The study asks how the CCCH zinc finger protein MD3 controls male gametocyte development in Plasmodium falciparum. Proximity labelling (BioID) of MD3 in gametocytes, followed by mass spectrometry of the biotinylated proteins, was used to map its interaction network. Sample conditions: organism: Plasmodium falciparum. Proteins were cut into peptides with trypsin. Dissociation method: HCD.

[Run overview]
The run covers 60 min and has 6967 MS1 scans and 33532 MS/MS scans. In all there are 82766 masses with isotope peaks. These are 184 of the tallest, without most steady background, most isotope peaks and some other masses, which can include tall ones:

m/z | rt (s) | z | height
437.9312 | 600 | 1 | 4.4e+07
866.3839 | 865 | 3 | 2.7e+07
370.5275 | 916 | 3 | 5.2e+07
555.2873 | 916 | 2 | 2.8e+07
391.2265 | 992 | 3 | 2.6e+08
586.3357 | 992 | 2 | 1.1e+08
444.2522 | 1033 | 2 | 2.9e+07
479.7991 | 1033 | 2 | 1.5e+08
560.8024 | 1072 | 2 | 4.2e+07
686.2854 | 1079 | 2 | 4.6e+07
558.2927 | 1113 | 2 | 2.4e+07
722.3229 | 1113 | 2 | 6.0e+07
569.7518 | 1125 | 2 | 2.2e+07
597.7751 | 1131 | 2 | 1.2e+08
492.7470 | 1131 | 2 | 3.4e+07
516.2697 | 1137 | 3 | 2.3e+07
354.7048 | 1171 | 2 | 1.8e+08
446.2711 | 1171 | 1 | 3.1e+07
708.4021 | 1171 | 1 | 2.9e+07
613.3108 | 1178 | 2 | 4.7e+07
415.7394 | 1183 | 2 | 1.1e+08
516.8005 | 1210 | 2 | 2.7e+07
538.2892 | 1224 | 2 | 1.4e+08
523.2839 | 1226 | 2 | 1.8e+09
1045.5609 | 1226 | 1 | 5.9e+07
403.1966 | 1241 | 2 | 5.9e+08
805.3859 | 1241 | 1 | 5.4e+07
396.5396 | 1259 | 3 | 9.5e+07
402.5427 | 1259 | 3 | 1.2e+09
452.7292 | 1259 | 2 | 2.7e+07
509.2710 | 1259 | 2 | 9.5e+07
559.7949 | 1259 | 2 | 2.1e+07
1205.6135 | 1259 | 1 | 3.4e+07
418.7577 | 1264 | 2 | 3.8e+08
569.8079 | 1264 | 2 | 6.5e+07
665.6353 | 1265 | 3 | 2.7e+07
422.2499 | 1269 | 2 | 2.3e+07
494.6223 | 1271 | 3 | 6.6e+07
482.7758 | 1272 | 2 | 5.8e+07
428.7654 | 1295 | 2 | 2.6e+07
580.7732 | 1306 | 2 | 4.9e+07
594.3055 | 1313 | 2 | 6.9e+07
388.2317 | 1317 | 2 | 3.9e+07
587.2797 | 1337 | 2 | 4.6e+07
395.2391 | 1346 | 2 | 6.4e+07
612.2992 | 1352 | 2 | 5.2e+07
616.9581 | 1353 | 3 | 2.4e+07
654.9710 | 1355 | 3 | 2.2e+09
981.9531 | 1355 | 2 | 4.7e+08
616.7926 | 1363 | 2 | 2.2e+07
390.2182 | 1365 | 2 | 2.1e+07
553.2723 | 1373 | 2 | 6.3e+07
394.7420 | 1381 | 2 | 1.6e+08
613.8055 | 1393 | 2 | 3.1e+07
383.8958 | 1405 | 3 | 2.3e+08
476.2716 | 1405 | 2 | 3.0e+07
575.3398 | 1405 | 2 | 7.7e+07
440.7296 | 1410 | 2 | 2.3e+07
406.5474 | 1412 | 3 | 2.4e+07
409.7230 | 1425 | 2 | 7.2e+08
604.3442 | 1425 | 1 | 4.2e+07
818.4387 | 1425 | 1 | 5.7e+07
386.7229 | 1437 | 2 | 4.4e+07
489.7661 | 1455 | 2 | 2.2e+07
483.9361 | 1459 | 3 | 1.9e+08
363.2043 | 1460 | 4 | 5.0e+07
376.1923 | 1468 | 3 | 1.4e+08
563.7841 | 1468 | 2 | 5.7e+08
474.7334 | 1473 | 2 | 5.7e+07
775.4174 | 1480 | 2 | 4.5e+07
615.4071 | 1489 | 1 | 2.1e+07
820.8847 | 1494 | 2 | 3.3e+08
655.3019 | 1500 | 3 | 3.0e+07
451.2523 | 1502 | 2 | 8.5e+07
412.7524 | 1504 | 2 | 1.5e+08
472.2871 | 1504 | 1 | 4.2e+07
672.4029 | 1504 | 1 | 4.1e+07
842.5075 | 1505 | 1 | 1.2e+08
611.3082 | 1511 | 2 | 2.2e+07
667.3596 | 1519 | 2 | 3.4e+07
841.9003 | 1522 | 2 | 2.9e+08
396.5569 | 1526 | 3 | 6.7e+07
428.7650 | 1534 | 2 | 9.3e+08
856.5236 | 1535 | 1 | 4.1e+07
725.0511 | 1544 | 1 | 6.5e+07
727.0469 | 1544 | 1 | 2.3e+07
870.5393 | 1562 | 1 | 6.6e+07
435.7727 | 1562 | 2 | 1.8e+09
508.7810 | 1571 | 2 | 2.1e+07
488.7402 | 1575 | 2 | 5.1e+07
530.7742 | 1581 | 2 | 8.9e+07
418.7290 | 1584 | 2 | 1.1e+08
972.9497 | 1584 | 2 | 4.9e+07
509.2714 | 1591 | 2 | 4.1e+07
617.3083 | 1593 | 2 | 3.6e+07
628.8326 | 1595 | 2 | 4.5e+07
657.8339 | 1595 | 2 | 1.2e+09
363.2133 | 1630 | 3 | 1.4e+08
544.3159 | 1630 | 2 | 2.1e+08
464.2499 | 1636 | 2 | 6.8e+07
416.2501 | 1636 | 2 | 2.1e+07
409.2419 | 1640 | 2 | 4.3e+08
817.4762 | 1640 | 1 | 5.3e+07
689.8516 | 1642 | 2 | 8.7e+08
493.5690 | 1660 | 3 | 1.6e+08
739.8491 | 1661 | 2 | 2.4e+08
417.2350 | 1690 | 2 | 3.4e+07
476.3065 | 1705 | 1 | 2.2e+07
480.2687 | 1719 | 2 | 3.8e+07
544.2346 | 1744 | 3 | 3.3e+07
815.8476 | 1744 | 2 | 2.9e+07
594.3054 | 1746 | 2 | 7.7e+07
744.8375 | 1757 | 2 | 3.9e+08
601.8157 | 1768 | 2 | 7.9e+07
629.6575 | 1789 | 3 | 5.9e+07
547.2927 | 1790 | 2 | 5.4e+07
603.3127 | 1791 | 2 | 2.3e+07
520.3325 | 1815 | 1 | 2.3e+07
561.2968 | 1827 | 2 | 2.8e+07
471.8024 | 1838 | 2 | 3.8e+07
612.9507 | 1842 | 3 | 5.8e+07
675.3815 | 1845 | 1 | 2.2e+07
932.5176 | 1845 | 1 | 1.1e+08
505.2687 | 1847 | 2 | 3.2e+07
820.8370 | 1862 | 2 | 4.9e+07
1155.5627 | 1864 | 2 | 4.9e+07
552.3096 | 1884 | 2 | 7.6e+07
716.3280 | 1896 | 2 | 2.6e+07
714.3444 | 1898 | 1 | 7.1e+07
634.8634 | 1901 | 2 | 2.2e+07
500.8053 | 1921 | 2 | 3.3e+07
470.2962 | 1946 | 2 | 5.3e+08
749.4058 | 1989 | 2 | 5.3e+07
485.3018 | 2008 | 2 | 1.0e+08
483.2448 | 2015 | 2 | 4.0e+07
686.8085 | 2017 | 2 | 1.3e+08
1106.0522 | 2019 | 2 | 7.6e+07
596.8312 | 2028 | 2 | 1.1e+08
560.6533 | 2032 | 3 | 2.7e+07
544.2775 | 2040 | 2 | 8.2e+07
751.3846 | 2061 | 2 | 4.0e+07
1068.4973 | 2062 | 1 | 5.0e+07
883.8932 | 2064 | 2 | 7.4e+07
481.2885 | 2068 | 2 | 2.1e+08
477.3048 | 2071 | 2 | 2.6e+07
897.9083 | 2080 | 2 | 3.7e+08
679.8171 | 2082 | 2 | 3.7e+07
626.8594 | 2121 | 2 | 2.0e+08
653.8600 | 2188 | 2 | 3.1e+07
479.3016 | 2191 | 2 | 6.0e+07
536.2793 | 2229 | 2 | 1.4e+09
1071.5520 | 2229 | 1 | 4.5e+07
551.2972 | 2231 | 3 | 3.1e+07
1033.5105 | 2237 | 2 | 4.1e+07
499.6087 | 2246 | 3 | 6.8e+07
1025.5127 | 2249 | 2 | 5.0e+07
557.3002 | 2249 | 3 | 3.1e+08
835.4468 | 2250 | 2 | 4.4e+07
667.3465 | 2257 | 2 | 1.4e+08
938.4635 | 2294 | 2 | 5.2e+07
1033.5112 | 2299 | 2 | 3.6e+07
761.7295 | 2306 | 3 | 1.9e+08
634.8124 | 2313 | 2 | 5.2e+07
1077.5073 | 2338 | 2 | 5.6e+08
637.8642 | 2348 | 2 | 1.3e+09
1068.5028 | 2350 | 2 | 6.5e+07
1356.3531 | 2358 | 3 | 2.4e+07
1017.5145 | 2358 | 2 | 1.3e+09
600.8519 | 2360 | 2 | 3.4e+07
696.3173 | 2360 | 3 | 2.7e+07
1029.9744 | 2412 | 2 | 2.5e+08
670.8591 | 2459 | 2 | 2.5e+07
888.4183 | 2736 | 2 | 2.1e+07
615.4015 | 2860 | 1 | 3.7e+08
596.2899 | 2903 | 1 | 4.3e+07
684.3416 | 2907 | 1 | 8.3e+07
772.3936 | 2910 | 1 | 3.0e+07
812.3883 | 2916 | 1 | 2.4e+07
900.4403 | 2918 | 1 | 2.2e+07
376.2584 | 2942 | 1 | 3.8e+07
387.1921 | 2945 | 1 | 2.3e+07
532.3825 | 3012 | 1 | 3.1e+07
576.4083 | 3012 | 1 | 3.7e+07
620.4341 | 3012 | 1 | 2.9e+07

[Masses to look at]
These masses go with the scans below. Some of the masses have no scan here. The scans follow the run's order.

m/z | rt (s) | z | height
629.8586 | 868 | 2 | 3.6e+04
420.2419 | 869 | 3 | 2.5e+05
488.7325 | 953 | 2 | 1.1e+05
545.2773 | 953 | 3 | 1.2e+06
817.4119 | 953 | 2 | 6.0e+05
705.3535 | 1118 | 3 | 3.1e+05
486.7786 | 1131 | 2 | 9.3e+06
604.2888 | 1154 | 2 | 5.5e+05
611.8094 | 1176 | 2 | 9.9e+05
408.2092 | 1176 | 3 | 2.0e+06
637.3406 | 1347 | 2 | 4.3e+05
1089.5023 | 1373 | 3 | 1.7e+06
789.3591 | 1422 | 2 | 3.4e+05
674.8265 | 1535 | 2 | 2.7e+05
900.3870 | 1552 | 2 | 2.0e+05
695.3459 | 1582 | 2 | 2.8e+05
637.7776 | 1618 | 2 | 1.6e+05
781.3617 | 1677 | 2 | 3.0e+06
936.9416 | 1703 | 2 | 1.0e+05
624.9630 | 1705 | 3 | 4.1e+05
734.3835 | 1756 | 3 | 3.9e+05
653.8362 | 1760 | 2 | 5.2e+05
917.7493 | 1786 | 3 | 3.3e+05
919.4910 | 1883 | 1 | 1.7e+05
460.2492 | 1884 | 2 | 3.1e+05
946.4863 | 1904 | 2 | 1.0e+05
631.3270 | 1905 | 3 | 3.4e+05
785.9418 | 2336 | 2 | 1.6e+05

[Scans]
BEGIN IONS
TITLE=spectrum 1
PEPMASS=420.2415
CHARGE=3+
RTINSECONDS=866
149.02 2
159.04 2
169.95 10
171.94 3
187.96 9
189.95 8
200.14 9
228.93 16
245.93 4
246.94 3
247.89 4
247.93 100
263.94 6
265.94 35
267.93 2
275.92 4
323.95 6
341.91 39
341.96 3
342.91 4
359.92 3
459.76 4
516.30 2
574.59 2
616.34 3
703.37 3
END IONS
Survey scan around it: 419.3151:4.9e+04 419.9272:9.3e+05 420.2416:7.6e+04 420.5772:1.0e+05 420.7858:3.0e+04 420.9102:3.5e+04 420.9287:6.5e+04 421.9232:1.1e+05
Plausible peptides: {"NIISKSPDKTR": "90%"}
Labelled peaks:
  616.34 y5
  703.37 y6
  459.76 y8^2
  516.30 y9^2
  200.14 a2

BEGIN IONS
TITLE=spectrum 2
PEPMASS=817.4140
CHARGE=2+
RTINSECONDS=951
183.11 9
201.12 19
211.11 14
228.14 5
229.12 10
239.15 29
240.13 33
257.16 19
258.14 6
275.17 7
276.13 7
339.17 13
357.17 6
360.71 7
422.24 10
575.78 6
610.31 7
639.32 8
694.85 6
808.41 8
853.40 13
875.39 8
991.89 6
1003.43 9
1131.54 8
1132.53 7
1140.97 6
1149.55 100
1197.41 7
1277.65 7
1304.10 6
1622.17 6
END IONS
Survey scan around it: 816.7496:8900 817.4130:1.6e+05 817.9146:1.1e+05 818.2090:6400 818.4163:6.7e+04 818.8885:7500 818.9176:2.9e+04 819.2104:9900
Plausible peptides: {"EVQKPAQGGESTFQK": "99%"}
Labelled peaks:
  275.17 y2
  422.24 y3
  610.31 y5
  853.40 y8
  1149.55 y11
  1277.65 y12
  639.32 y12^2
  229.12 b2
  357.17 b3
  257.16 y2-18
  258.14 y2-17
  1131.54 y11-18
  1132.53 y11-17
  694.85 y13-17^2
  211.11 b2-18
  339.17 b3-18
  201.12 a2
  808.41 p-18^2
  276.13 int. FQ

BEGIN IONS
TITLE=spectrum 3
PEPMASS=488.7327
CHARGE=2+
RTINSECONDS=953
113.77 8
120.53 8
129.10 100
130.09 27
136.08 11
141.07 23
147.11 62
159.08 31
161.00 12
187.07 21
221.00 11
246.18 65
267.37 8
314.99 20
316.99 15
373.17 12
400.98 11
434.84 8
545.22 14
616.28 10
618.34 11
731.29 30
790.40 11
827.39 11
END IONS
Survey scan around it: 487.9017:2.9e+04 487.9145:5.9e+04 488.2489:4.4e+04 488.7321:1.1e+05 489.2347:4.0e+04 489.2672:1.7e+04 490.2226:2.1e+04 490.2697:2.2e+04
Plausible peptides: {"GEGDKEDVK": "98%"}
Labelled peaks:
  147.11 y1
  246.18 y2
  618.34 y5
  790.40 y7
  187.07 b2
  731.29 b7
  129.10 y1-18
  130.09 y1-17
  159.08 a2
  373.17 int. DKE

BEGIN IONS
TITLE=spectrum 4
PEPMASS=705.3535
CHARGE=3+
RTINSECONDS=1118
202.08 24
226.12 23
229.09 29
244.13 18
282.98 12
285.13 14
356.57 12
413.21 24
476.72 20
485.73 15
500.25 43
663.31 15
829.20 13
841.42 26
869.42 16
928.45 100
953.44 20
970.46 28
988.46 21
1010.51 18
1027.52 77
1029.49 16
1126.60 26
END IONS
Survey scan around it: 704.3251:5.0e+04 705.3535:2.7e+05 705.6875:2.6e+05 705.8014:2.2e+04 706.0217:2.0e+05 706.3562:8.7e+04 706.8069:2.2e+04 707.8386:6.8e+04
Plausible peptides: {"DKINNSNTTVVSNNISHEK": "90%"}
Labelled peaks:
  413.21 y3
  500.25 y4
  841.42 y7
  928.45 y8
  1027.52 y9
  1126.60 y10
  244.13 b2
  988.46 b9
  226.12 b2-18
  869.42 b8-18
  970.46 b9-18
  485.73 b9-18^2
  202.08 int. NS
  229.09 int. NN

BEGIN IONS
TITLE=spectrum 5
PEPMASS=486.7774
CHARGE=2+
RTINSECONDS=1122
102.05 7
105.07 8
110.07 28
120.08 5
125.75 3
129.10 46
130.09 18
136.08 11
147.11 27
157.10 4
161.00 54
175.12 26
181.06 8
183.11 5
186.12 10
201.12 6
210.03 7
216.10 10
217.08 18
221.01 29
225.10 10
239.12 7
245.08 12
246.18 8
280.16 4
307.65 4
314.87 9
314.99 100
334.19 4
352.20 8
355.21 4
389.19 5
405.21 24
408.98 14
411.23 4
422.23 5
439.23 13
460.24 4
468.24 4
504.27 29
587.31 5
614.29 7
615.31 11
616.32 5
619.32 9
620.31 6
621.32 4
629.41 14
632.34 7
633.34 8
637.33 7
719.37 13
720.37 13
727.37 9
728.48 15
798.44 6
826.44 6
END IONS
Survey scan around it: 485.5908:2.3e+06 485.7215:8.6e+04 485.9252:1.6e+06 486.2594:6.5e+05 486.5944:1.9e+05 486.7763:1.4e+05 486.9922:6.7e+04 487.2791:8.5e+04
Plausible peptides: {"DEVNRLVK": "65%"}
Labelled peaks:
  147.11 y1
  246.18 y2
  629.41 y5
  728.48 y6
  245.08 b2
  614.29 b5
  307.65 b5^2
  727.37 b6
  826.44 b7
  129.10 y1-18
  130.09 y1-17
  405.21 b7-17^2
  217.08 a2
  102.05 E immonium
Probably co-isolated: ITHSPTVSQVTER, 3+, precursor 485.59. Ions: y1 175.12, b3 352.20, b4 439.23, y4 504.27, y5 632.34, b6 637.33

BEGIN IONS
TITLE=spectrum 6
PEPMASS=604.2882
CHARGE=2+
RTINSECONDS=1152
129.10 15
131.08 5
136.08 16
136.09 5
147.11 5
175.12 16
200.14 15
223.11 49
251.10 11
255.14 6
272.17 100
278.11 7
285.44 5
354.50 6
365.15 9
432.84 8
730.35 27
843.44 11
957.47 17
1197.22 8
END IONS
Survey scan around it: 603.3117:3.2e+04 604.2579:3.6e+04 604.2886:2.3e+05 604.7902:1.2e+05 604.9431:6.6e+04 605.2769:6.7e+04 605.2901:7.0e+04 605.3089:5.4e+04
Plausible peptides: {"SYNITQNDPR": "99%"}
Labelled peaks:
  175.12 y1
  272.17 y2
  730.35 y6
  843.44 y7
  957.47 y8
  251.10 b2
  365.15 b3
  255.14 y2-17
  223.11 a2
  278.11 int. YN
  136.08 Y immonium

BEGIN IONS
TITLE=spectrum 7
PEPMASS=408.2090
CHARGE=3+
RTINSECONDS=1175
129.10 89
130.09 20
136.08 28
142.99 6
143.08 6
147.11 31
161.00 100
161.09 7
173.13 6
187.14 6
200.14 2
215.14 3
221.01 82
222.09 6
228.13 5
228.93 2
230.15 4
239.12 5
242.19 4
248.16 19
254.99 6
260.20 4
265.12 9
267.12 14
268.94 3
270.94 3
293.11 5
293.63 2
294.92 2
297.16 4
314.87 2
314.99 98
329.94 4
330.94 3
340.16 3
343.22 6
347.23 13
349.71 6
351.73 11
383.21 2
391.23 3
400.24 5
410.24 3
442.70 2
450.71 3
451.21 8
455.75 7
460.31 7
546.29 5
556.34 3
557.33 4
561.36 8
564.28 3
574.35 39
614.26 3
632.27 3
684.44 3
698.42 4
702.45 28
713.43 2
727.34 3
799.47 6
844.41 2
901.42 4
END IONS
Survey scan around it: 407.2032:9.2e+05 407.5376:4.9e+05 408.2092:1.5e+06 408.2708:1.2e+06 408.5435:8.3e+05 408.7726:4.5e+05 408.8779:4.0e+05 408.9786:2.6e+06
Plausible peptides: {"MYETHTIVTK": "99%"}
Labelled peaks:
  147.11 y1
  248.16 y2
  347.23 y3
  460.31 y4
  561.36 y5
  698.42 y6
  349.71 y6^2
  799.47 y7
  400.24 y7^2
  546.29 y9^2
  129.10 y1-18
  130.09 y1-17
  230.15 y2-18
  391.23 y7-18^2
  455.75 y8-18^2
  267.12 a2
  340.16 int. THT
  136.08 Y immonium

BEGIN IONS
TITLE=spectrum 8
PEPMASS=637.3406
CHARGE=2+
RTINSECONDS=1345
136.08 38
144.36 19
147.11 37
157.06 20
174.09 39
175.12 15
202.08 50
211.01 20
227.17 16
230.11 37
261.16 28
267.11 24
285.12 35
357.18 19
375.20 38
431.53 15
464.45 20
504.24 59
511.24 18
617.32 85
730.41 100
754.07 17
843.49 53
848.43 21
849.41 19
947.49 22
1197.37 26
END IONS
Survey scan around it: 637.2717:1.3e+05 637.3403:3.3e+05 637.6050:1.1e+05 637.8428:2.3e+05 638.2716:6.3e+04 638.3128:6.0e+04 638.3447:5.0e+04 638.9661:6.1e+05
Plausible peptides: {"NSTQIIIENNK": "99%"}
Labelled peaks:
  147.11 y1
  261.16 y2
  375.20 y3
  504.24 y4
  617.32 y5
  730.41 y6
  843.49 y7
  202.08 b2
  285.12 b3-18
  174.09 a2
  227.17 int. II
  230.11 int. TQ
  357.18 int. IEN

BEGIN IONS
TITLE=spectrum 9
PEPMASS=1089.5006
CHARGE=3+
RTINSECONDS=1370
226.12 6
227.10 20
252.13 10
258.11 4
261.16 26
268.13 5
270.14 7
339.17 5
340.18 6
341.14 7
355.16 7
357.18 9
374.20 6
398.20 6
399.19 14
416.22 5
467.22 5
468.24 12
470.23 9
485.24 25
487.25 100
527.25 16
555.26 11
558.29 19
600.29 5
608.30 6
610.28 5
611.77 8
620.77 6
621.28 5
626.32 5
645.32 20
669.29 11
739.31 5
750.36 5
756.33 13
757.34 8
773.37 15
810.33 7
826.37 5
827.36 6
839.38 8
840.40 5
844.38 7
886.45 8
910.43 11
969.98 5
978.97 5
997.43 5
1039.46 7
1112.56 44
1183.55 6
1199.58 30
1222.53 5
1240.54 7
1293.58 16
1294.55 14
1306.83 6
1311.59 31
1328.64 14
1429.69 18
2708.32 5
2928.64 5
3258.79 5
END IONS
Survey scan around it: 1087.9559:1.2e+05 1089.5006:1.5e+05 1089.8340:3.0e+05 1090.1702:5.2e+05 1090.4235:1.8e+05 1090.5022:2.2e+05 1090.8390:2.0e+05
Plausible peptides: {"SPTAQPEQAENSAPTAEQTESPELQSAPENK": "99%"}
Labelled peaks:
  261.16 y2
  487.25 y4
  558.29 y5
  645.32 y6
  773.37 y7
  886.45 y8
  1112.56 y10
  1199.58 y11
  1328.64 y12
  1429.69 y13
  357.18 b4
  485.24 b5
  839.38 b8
  910.43 b9
  1039.46 b10
  1240.54 b12
  1311.59 b13
  470.23 y4-17
  268.13 b3-18
  339.17 b4-18
  467.22 b5-18
  1222.53 b12-18
  1293.58 b13-18
  1294.55 b13-17
  226.12 int. QP
  227.10 int. PE
  252.13 int. PTA-18
  258.11 int. EQ
  270.14 int. PTA
  341.14 int. PEN
  355.16 int. QPE
  398.20 int. PTAQ
  399.19 int. PTAE
  527.25 int. PTAEQ
  626.32 int. PELQSA
  669.29 int. PEQAEN

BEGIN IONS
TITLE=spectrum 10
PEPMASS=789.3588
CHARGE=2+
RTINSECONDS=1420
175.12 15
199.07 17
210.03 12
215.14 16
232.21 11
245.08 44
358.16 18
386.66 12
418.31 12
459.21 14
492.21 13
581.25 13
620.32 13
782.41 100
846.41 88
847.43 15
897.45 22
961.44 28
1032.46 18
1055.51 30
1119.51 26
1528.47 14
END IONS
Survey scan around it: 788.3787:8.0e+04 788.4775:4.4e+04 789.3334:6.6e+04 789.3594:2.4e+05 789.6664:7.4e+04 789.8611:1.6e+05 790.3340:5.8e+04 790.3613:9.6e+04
Plausible peptides: {"EDLTSADPEGQIM[Oxidation]R": "99%"}
Labelled peaks:
  175.12 y1
  620.32 y5
  846.41 y7
  961.44 y8
  1032.46 y9
  1119.51 y10
  245.08 b2
  358.16 b3
  459.21 b4
  782.41 y7-64
  1055.51 y10-64
  215.14 int. LT

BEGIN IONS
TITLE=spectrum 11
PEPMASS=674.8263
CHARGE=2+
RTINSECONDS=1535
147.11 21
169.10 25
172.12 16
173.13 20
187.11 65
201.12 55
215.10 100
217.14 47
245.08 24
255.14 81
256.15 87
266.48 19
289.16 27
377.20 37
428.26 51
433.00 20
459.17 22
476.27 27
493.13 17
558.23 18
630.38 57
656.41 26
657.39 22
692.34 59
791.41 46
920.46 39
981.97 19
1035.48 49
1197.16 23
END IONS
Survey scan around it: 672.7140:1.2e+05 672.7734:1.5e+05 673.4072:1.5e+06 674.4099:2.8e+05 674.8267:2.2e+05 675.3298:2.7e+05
Plausible peptides: {"VDVDEVSEVTEK": "99%"}
Labelled peaks:
  147.11 y1
  377.20 y3
  476.27 y4
  692.34 y6
  791.41 y7
  920.46 y8
  1035.48 y9
  215.10 b2
  558.23 b5
  187.11 a2
  173.13 int. VT-28
  201.12 int. VT
  245.08 int. DE
  459.17 int. DVDE

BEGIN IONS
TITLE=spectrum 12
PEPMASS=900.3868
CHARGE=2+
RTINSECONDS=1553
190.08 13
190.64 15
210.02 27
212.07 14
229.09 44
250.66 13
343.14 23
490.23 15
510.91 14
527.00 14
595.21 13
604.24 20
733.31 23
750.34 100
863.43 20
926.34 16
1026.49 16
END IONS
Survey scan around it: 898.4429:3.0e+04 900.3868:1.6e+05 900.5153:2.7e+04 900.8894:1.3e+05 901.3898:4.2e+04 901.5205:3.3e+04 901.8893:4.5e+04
Plausible peptides: {"NNNMGDQYLPYNNDK": "90%"}
Labelled peaks:
  490.23 y4
  750.34 y6
  863.43 y7
  1026.49 y8
  229.09 b2
  343.14 b3
  733.31 y6-17
  212.07 b2-17
  604.24 int. PYNND

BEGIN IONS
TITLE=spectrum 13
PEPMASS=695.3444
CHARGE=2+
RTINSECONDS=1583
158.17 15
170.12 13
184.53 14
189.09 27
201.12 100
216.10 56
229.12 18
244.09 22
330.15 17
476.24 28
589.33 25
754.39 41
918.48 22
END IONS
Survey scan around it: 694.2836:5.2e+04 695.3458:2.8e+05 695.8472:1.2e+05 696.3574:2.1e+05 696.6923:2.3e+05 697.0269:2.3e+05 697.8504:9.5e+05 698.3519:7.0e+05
Plausible peptides: {"DINETDIINTNK": "90%"}
Labelled peaks:
  476.24 y4
  589.33 y5
  918.48 y8
  229.12 b2
  201.12 a2
  216.10 int. NT
  244.09 int. NE

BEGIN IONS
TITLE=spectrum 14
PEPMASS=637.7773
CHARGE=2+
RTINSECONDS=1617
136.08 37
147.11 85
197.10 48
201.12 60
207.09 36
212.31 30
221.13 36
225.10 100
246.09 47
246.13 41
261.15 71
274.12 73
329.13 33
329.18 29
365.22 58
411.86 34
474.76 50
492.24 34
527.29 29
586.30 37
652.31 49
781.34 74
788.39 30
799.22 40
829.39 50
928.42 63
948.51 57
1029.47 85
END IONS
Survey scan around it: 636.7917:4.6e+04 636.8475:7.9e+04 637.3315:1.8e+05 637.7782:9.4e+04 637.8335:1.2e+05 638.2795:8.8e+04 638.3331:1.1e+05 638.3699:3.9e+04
Plausible peptides: {"MNTFENSFER": "90%"}
Labelled peaks:
  652.31 y5
  781.34 y6
  928.42 y7
  1029.47 y8
  246.09 b2
  329.13 b3-18

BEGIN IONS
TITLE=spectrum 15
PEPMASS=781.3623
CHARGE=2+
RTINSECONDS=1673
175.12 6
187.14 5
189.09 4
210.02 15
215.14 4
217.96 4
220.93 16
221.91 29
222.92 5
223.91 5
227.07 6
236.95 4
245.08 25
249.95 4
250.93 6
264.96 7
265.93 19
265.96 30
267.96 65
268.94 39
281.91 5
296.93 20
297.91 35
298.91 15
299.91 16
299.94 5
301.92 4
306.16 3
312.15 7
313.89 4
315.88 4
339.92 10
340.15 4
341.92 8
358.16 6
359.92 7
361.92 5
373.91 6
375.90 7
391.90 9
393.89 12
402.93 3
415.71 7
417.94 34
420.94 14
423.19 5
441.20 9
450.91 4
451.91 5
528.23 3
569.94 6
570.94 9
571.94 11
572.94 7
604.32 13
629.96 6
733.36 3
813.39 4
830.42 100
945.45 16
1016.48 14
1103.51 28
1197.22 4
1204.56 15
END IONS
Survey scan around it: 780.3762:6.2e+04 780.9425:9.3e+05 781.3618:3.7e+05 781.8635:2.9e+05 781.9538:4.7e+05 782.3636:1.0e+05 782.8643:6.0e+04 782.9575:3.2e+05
Relative to scan 10, this peptide measures about 15.99 Da lighter. Shared peaks include scan 10's b2, b3 and y1. Shifted by that mass: scan 10's y5 to 604.32, y7 to 830.42, y8 to 945.45, y9 to 1016.48, y10 to 1103.51.
Plausible peptides: {"EDLTSADPEGQIMR": "99%"}
Labelled peaks:
  175.12 y1
  306.16 y2
  604.32 y5
  733.36 y6
  830.42 y7
  415.71 y7^2
  945.45 y8
  1016.48 y9
  1103.51 y10
  1204.56 y11
  245.08 b2
  358.16 b3
  813.39 y7-17
  227.07 b2-18
  340.15 b3-18
  441.20 b4-18
  528.23 b5-18

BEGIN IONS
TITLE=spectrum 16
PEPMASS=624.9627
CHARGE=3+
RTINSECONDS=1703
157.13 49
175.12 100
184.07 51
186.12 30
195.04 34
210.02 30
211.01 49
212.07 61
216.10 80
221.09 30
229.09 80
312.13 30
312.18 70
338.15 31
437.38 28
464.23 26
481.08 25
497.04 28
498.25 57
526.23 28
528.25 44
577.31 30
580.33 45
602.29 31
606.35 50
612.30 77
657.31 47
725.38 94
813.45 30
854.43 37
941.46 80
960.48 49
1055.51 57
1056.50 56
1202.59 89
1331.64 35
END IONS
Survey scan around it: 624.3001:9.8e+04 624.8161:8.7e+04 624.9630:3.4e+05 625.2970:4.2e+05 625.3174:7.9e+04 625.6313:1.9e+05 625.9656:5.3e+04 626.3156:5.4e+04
Plausible peptides: {"NNTNVQFNSELNWHR": "99%"}
Labelled peaks:
  175.12 y1
  312.18 y2
  498.25 y3
  612.30 y4
  725.38 y5
  854.43 y6
  941.46 y7
  1055.51 y8
  528.25 y8^2
  1202.59 y9
  229.09 b2
  657.31 y10-17^2
  212.07 b2-17
  312.13 b3-18
  526.23 b5-17
  216.10 int. NT

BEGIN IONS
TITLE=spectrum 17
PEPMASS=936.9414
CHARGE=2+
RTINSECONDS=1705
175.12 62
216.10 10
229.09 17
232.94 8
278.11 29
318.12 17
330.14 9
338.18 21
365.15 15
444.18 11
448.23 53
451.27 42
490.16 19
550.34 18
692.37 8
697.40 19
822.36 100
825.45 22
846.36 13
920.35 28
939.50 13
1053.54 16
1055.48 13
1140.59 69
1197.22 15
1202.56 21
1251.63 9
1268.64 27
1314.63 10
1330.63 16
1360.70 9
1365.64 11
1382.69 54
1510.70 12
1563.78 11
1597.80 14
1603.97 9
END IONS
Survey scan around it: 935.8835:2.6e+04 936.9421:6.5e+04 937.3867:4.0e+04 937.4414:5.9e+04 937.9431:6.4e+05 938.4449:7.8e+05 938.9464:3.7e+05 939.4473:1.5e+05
The same neutral mass as scan 16, at another charge and at about the same time. Shared peaks include that scan's b2, y1 and y9.
Plausible peptides: {"NNTNVQFNSELNWHR": "99%"}
Labelled peaks:
  175.12 y1
  1055.48 y8
  1202.56 y9
  1330.63 y10
  229.09 b2
  330.14 b3
  444.18 b4

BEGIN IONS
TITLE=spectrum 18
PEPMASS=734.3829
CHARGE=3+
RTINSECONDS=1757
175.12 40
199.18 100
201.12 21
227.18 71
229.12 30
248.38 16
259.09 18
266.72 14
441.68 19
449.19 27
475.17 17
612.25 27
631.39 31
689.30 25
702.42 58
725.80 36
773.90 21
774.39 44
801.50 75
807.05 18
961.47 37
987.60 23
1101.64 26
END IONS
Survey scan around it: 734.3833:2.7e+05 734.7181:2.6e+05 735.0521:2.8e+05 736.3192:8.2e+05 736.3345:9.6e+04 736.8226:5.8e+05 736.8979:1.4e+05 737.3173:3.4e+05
Plausible peptides: {"LIVEEATNDDNSVVALNTKR": "90%"}
Labelled peaks:
  175.12 y1
  631.39 y5
  702.42 y6
  801.50 y7
  987.60 y9
  1101.64 y10
  773.90 y14^2
  227.18 b2
  199.18 a2
  201.12 int. VE-28
  229.12 int. VE
  259.09 int. EE

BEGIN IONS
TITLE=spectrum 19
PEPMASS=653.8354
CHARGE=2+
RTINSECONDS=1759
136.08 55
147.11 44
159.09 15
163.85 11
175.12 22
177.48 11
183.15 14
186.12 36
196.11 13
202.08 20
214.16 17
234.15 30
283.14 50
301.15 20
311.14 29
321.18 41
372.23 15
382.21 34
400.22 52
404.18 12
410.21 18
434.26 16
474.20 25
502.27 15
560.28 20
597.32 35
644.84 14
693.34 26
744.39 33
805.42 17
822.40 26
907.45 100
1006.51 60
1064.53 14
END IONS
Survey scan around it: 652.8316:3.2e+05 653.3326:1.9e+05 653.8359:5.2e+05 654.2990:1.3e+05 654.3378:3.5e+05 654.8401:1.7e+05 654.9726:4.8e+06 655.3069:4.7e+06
Plausible peptides: {"DGKVYFYLSSK": "99%"}
Labelled peaks:
  147.11 y1
  234.15 y2
  321.18 y3
  434.26 y4
  597.32 y5
  744.39 y6
  907.45 y7
  1006.51 y8
  301.15 b3
  400.22 b4
  283.14 b3-18
  382.21 b4-18
  693.34 b6-17
  644.84 p-18^2
  186.12 int. GK
  311.14 int. YF
  410.21 int. VYF
  474.20 int. YFY
  136.08 Y immonium

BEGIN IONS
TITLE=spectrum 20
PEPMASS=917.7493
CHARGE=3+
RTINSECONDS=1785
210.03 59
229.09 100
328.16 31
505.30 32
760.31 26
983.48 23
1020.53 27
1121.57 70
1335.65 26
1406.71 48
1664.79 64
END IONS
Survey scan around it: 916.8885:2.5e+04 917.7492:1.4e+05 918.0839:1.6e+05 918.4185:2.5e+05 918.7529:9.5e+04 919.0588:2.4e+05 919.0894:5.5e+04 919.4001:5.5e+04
Plausible peptides: {"NNVDDLDSDVEEADVTEESAVETKK": "90%"}
Labelled peaks:
  505.30 y4
  1020.53 y9
  1121.57 y10
  1335.65 y12
  1406.71 y13
  1664.79 y15
  983.48 y18^2
  229.09 b2
  328.16 b3

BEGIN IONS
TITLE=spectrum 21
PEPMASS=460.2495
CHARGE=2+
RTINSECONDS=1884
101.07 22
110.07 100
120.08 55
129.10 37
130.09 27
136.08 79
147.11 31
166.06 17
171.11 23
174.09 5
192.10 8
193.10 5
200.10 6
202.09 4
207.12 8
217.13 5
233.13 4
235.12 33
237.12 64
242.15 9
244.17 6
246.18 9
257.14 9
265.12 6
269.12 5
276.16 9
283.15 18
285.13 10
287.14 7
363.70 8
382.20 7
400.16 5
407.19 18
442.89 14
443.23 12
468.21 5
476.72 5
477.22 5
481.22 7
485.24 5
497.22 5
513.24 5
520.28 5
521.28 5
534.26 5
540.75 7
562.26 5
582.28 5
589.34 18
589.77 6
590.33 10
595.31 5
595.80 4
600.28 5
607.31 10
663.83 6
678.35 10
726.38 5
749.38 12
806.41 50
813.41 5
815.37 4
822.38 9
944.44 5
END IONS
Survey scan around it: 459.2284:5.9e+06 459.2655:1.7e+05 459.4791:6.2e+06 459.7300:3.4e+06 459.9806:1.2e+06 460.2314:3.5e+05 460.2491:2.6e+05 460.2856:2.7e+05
Plausible peptides: {"IGAASIMEK": "99%"}
Labelled peaks:
  147.11 y1
  276.16 y2
  407.19 y3
  520.28 y4
  607.31 y5
  749.38 y7
  806.41 y8
  171.11 b2
  242.15 b3
  129.10 y1-18
  130.09 y1-17
  382.20 b5-18
  200.10 int. GAA
  287.14 int. GAAS

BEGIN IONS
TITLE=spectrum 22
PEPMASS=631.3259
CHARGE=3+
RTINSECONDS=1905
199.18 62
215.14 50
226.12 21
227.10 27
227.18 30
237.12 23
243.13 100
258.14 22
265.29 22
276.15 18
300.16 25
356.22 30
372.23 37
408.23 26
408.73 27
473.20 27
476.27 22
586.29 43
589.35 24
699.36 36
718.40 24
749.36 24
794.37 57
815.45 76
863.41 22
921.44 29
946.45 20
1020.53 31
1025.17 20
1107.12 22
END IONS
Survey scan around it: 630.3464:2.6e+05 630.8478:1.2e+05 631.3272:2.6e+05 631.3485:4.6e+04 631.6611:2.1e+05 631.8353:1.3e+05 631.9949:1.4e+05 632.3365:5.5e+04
Plausible peptides: {"DKNDIIYTNPEISLEK": "99%"}
Labelled peaks:
  276.15 y2
  476.27 y4
  589.35 y5
  718.40 y6
  815.45 y7
  408.23 y7^2
  473.20 b4
  586.29 b5
  699.36 b6
  258.14 y2-18
  226.12 b2-18
  227.10 b2-17
  946.45 b8-17
  408.73 y7^2 13C

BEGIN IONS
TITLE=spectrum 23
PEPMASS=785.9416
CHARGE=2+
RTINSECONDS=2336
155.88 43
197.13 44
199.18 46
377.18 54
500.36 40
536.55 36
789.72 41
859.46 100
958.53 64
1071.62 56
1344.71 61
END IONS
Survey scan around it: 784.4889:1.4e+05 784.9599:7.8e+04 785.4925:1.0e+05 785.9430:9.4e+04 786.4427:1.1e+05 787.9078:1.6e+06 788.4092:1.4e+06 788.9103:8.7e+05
Plausible peptides: {"ILDSALVQAAVLSDR": "90%"}
Labelled peaks:
  377.18 y3
  859.46 y8
  958.53 y9
  1071.62 y10
  1344.71 y13
  199.18 a2

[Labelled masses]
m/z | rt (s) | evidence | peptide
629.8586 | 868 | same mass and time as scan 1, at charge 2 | NIISKSPDKTR
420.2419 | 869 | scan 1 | NIISKSPDKTR
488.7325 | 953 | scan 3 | GEGDKEDVK
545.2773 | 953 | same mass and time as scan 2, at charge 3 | EVQKPAQGGESTFQK
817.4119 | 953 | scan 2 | EVQKPAQGGESTFQK
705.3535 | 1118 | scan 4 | DKINNSNTTVVSNNISHEK
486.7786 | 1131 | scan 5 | DEVNRLVK (uncertain)
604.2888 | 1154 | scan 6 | SYNITQNDPR
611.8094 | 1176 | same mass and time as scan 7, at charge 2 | MYETHTIVTK
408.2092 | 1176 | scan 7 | MYETHTIVTK
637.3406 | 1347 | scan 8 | NSTQIIIENNK
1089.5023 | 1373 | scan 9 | SPTAQPEQAENSAPTAEQTESPELQSAPENK
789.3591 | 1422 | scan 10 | EDLTSADPEGQIM[Oxidation]R
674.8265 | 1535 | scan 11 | VDVDEVSEVTEK
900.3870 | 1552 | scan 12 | NNNMGDQYLPYNNDK
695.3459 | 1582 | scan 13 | DINETDIINTNK
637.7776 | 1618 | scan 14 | MNTFENSFER
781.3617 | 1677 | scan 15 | EDLTSADPEGQIMR
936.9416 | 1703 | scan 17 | NNTNVQFNSELNWHR
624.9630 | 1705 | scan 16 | NNTNVQFNSELNWHR
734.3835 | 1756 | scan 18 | LIVEEATNDDNSVVALNTKR
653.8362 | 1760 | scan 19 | DGKVYFYLSSK
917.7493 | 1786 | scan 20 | NNVDDLDSDVEEADVTEESAVETKK
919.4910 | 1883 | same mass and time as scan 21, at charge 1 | IGAASIMEK
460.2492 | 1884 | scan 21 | IGAASIMEK
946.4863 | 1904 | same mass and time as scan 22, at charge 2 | DKNDIIYTNPEISLEK
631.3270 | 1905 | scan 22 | DKNDIIYTNPEISLEK
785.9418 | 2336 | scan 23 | ILDSALVQAAVLSDR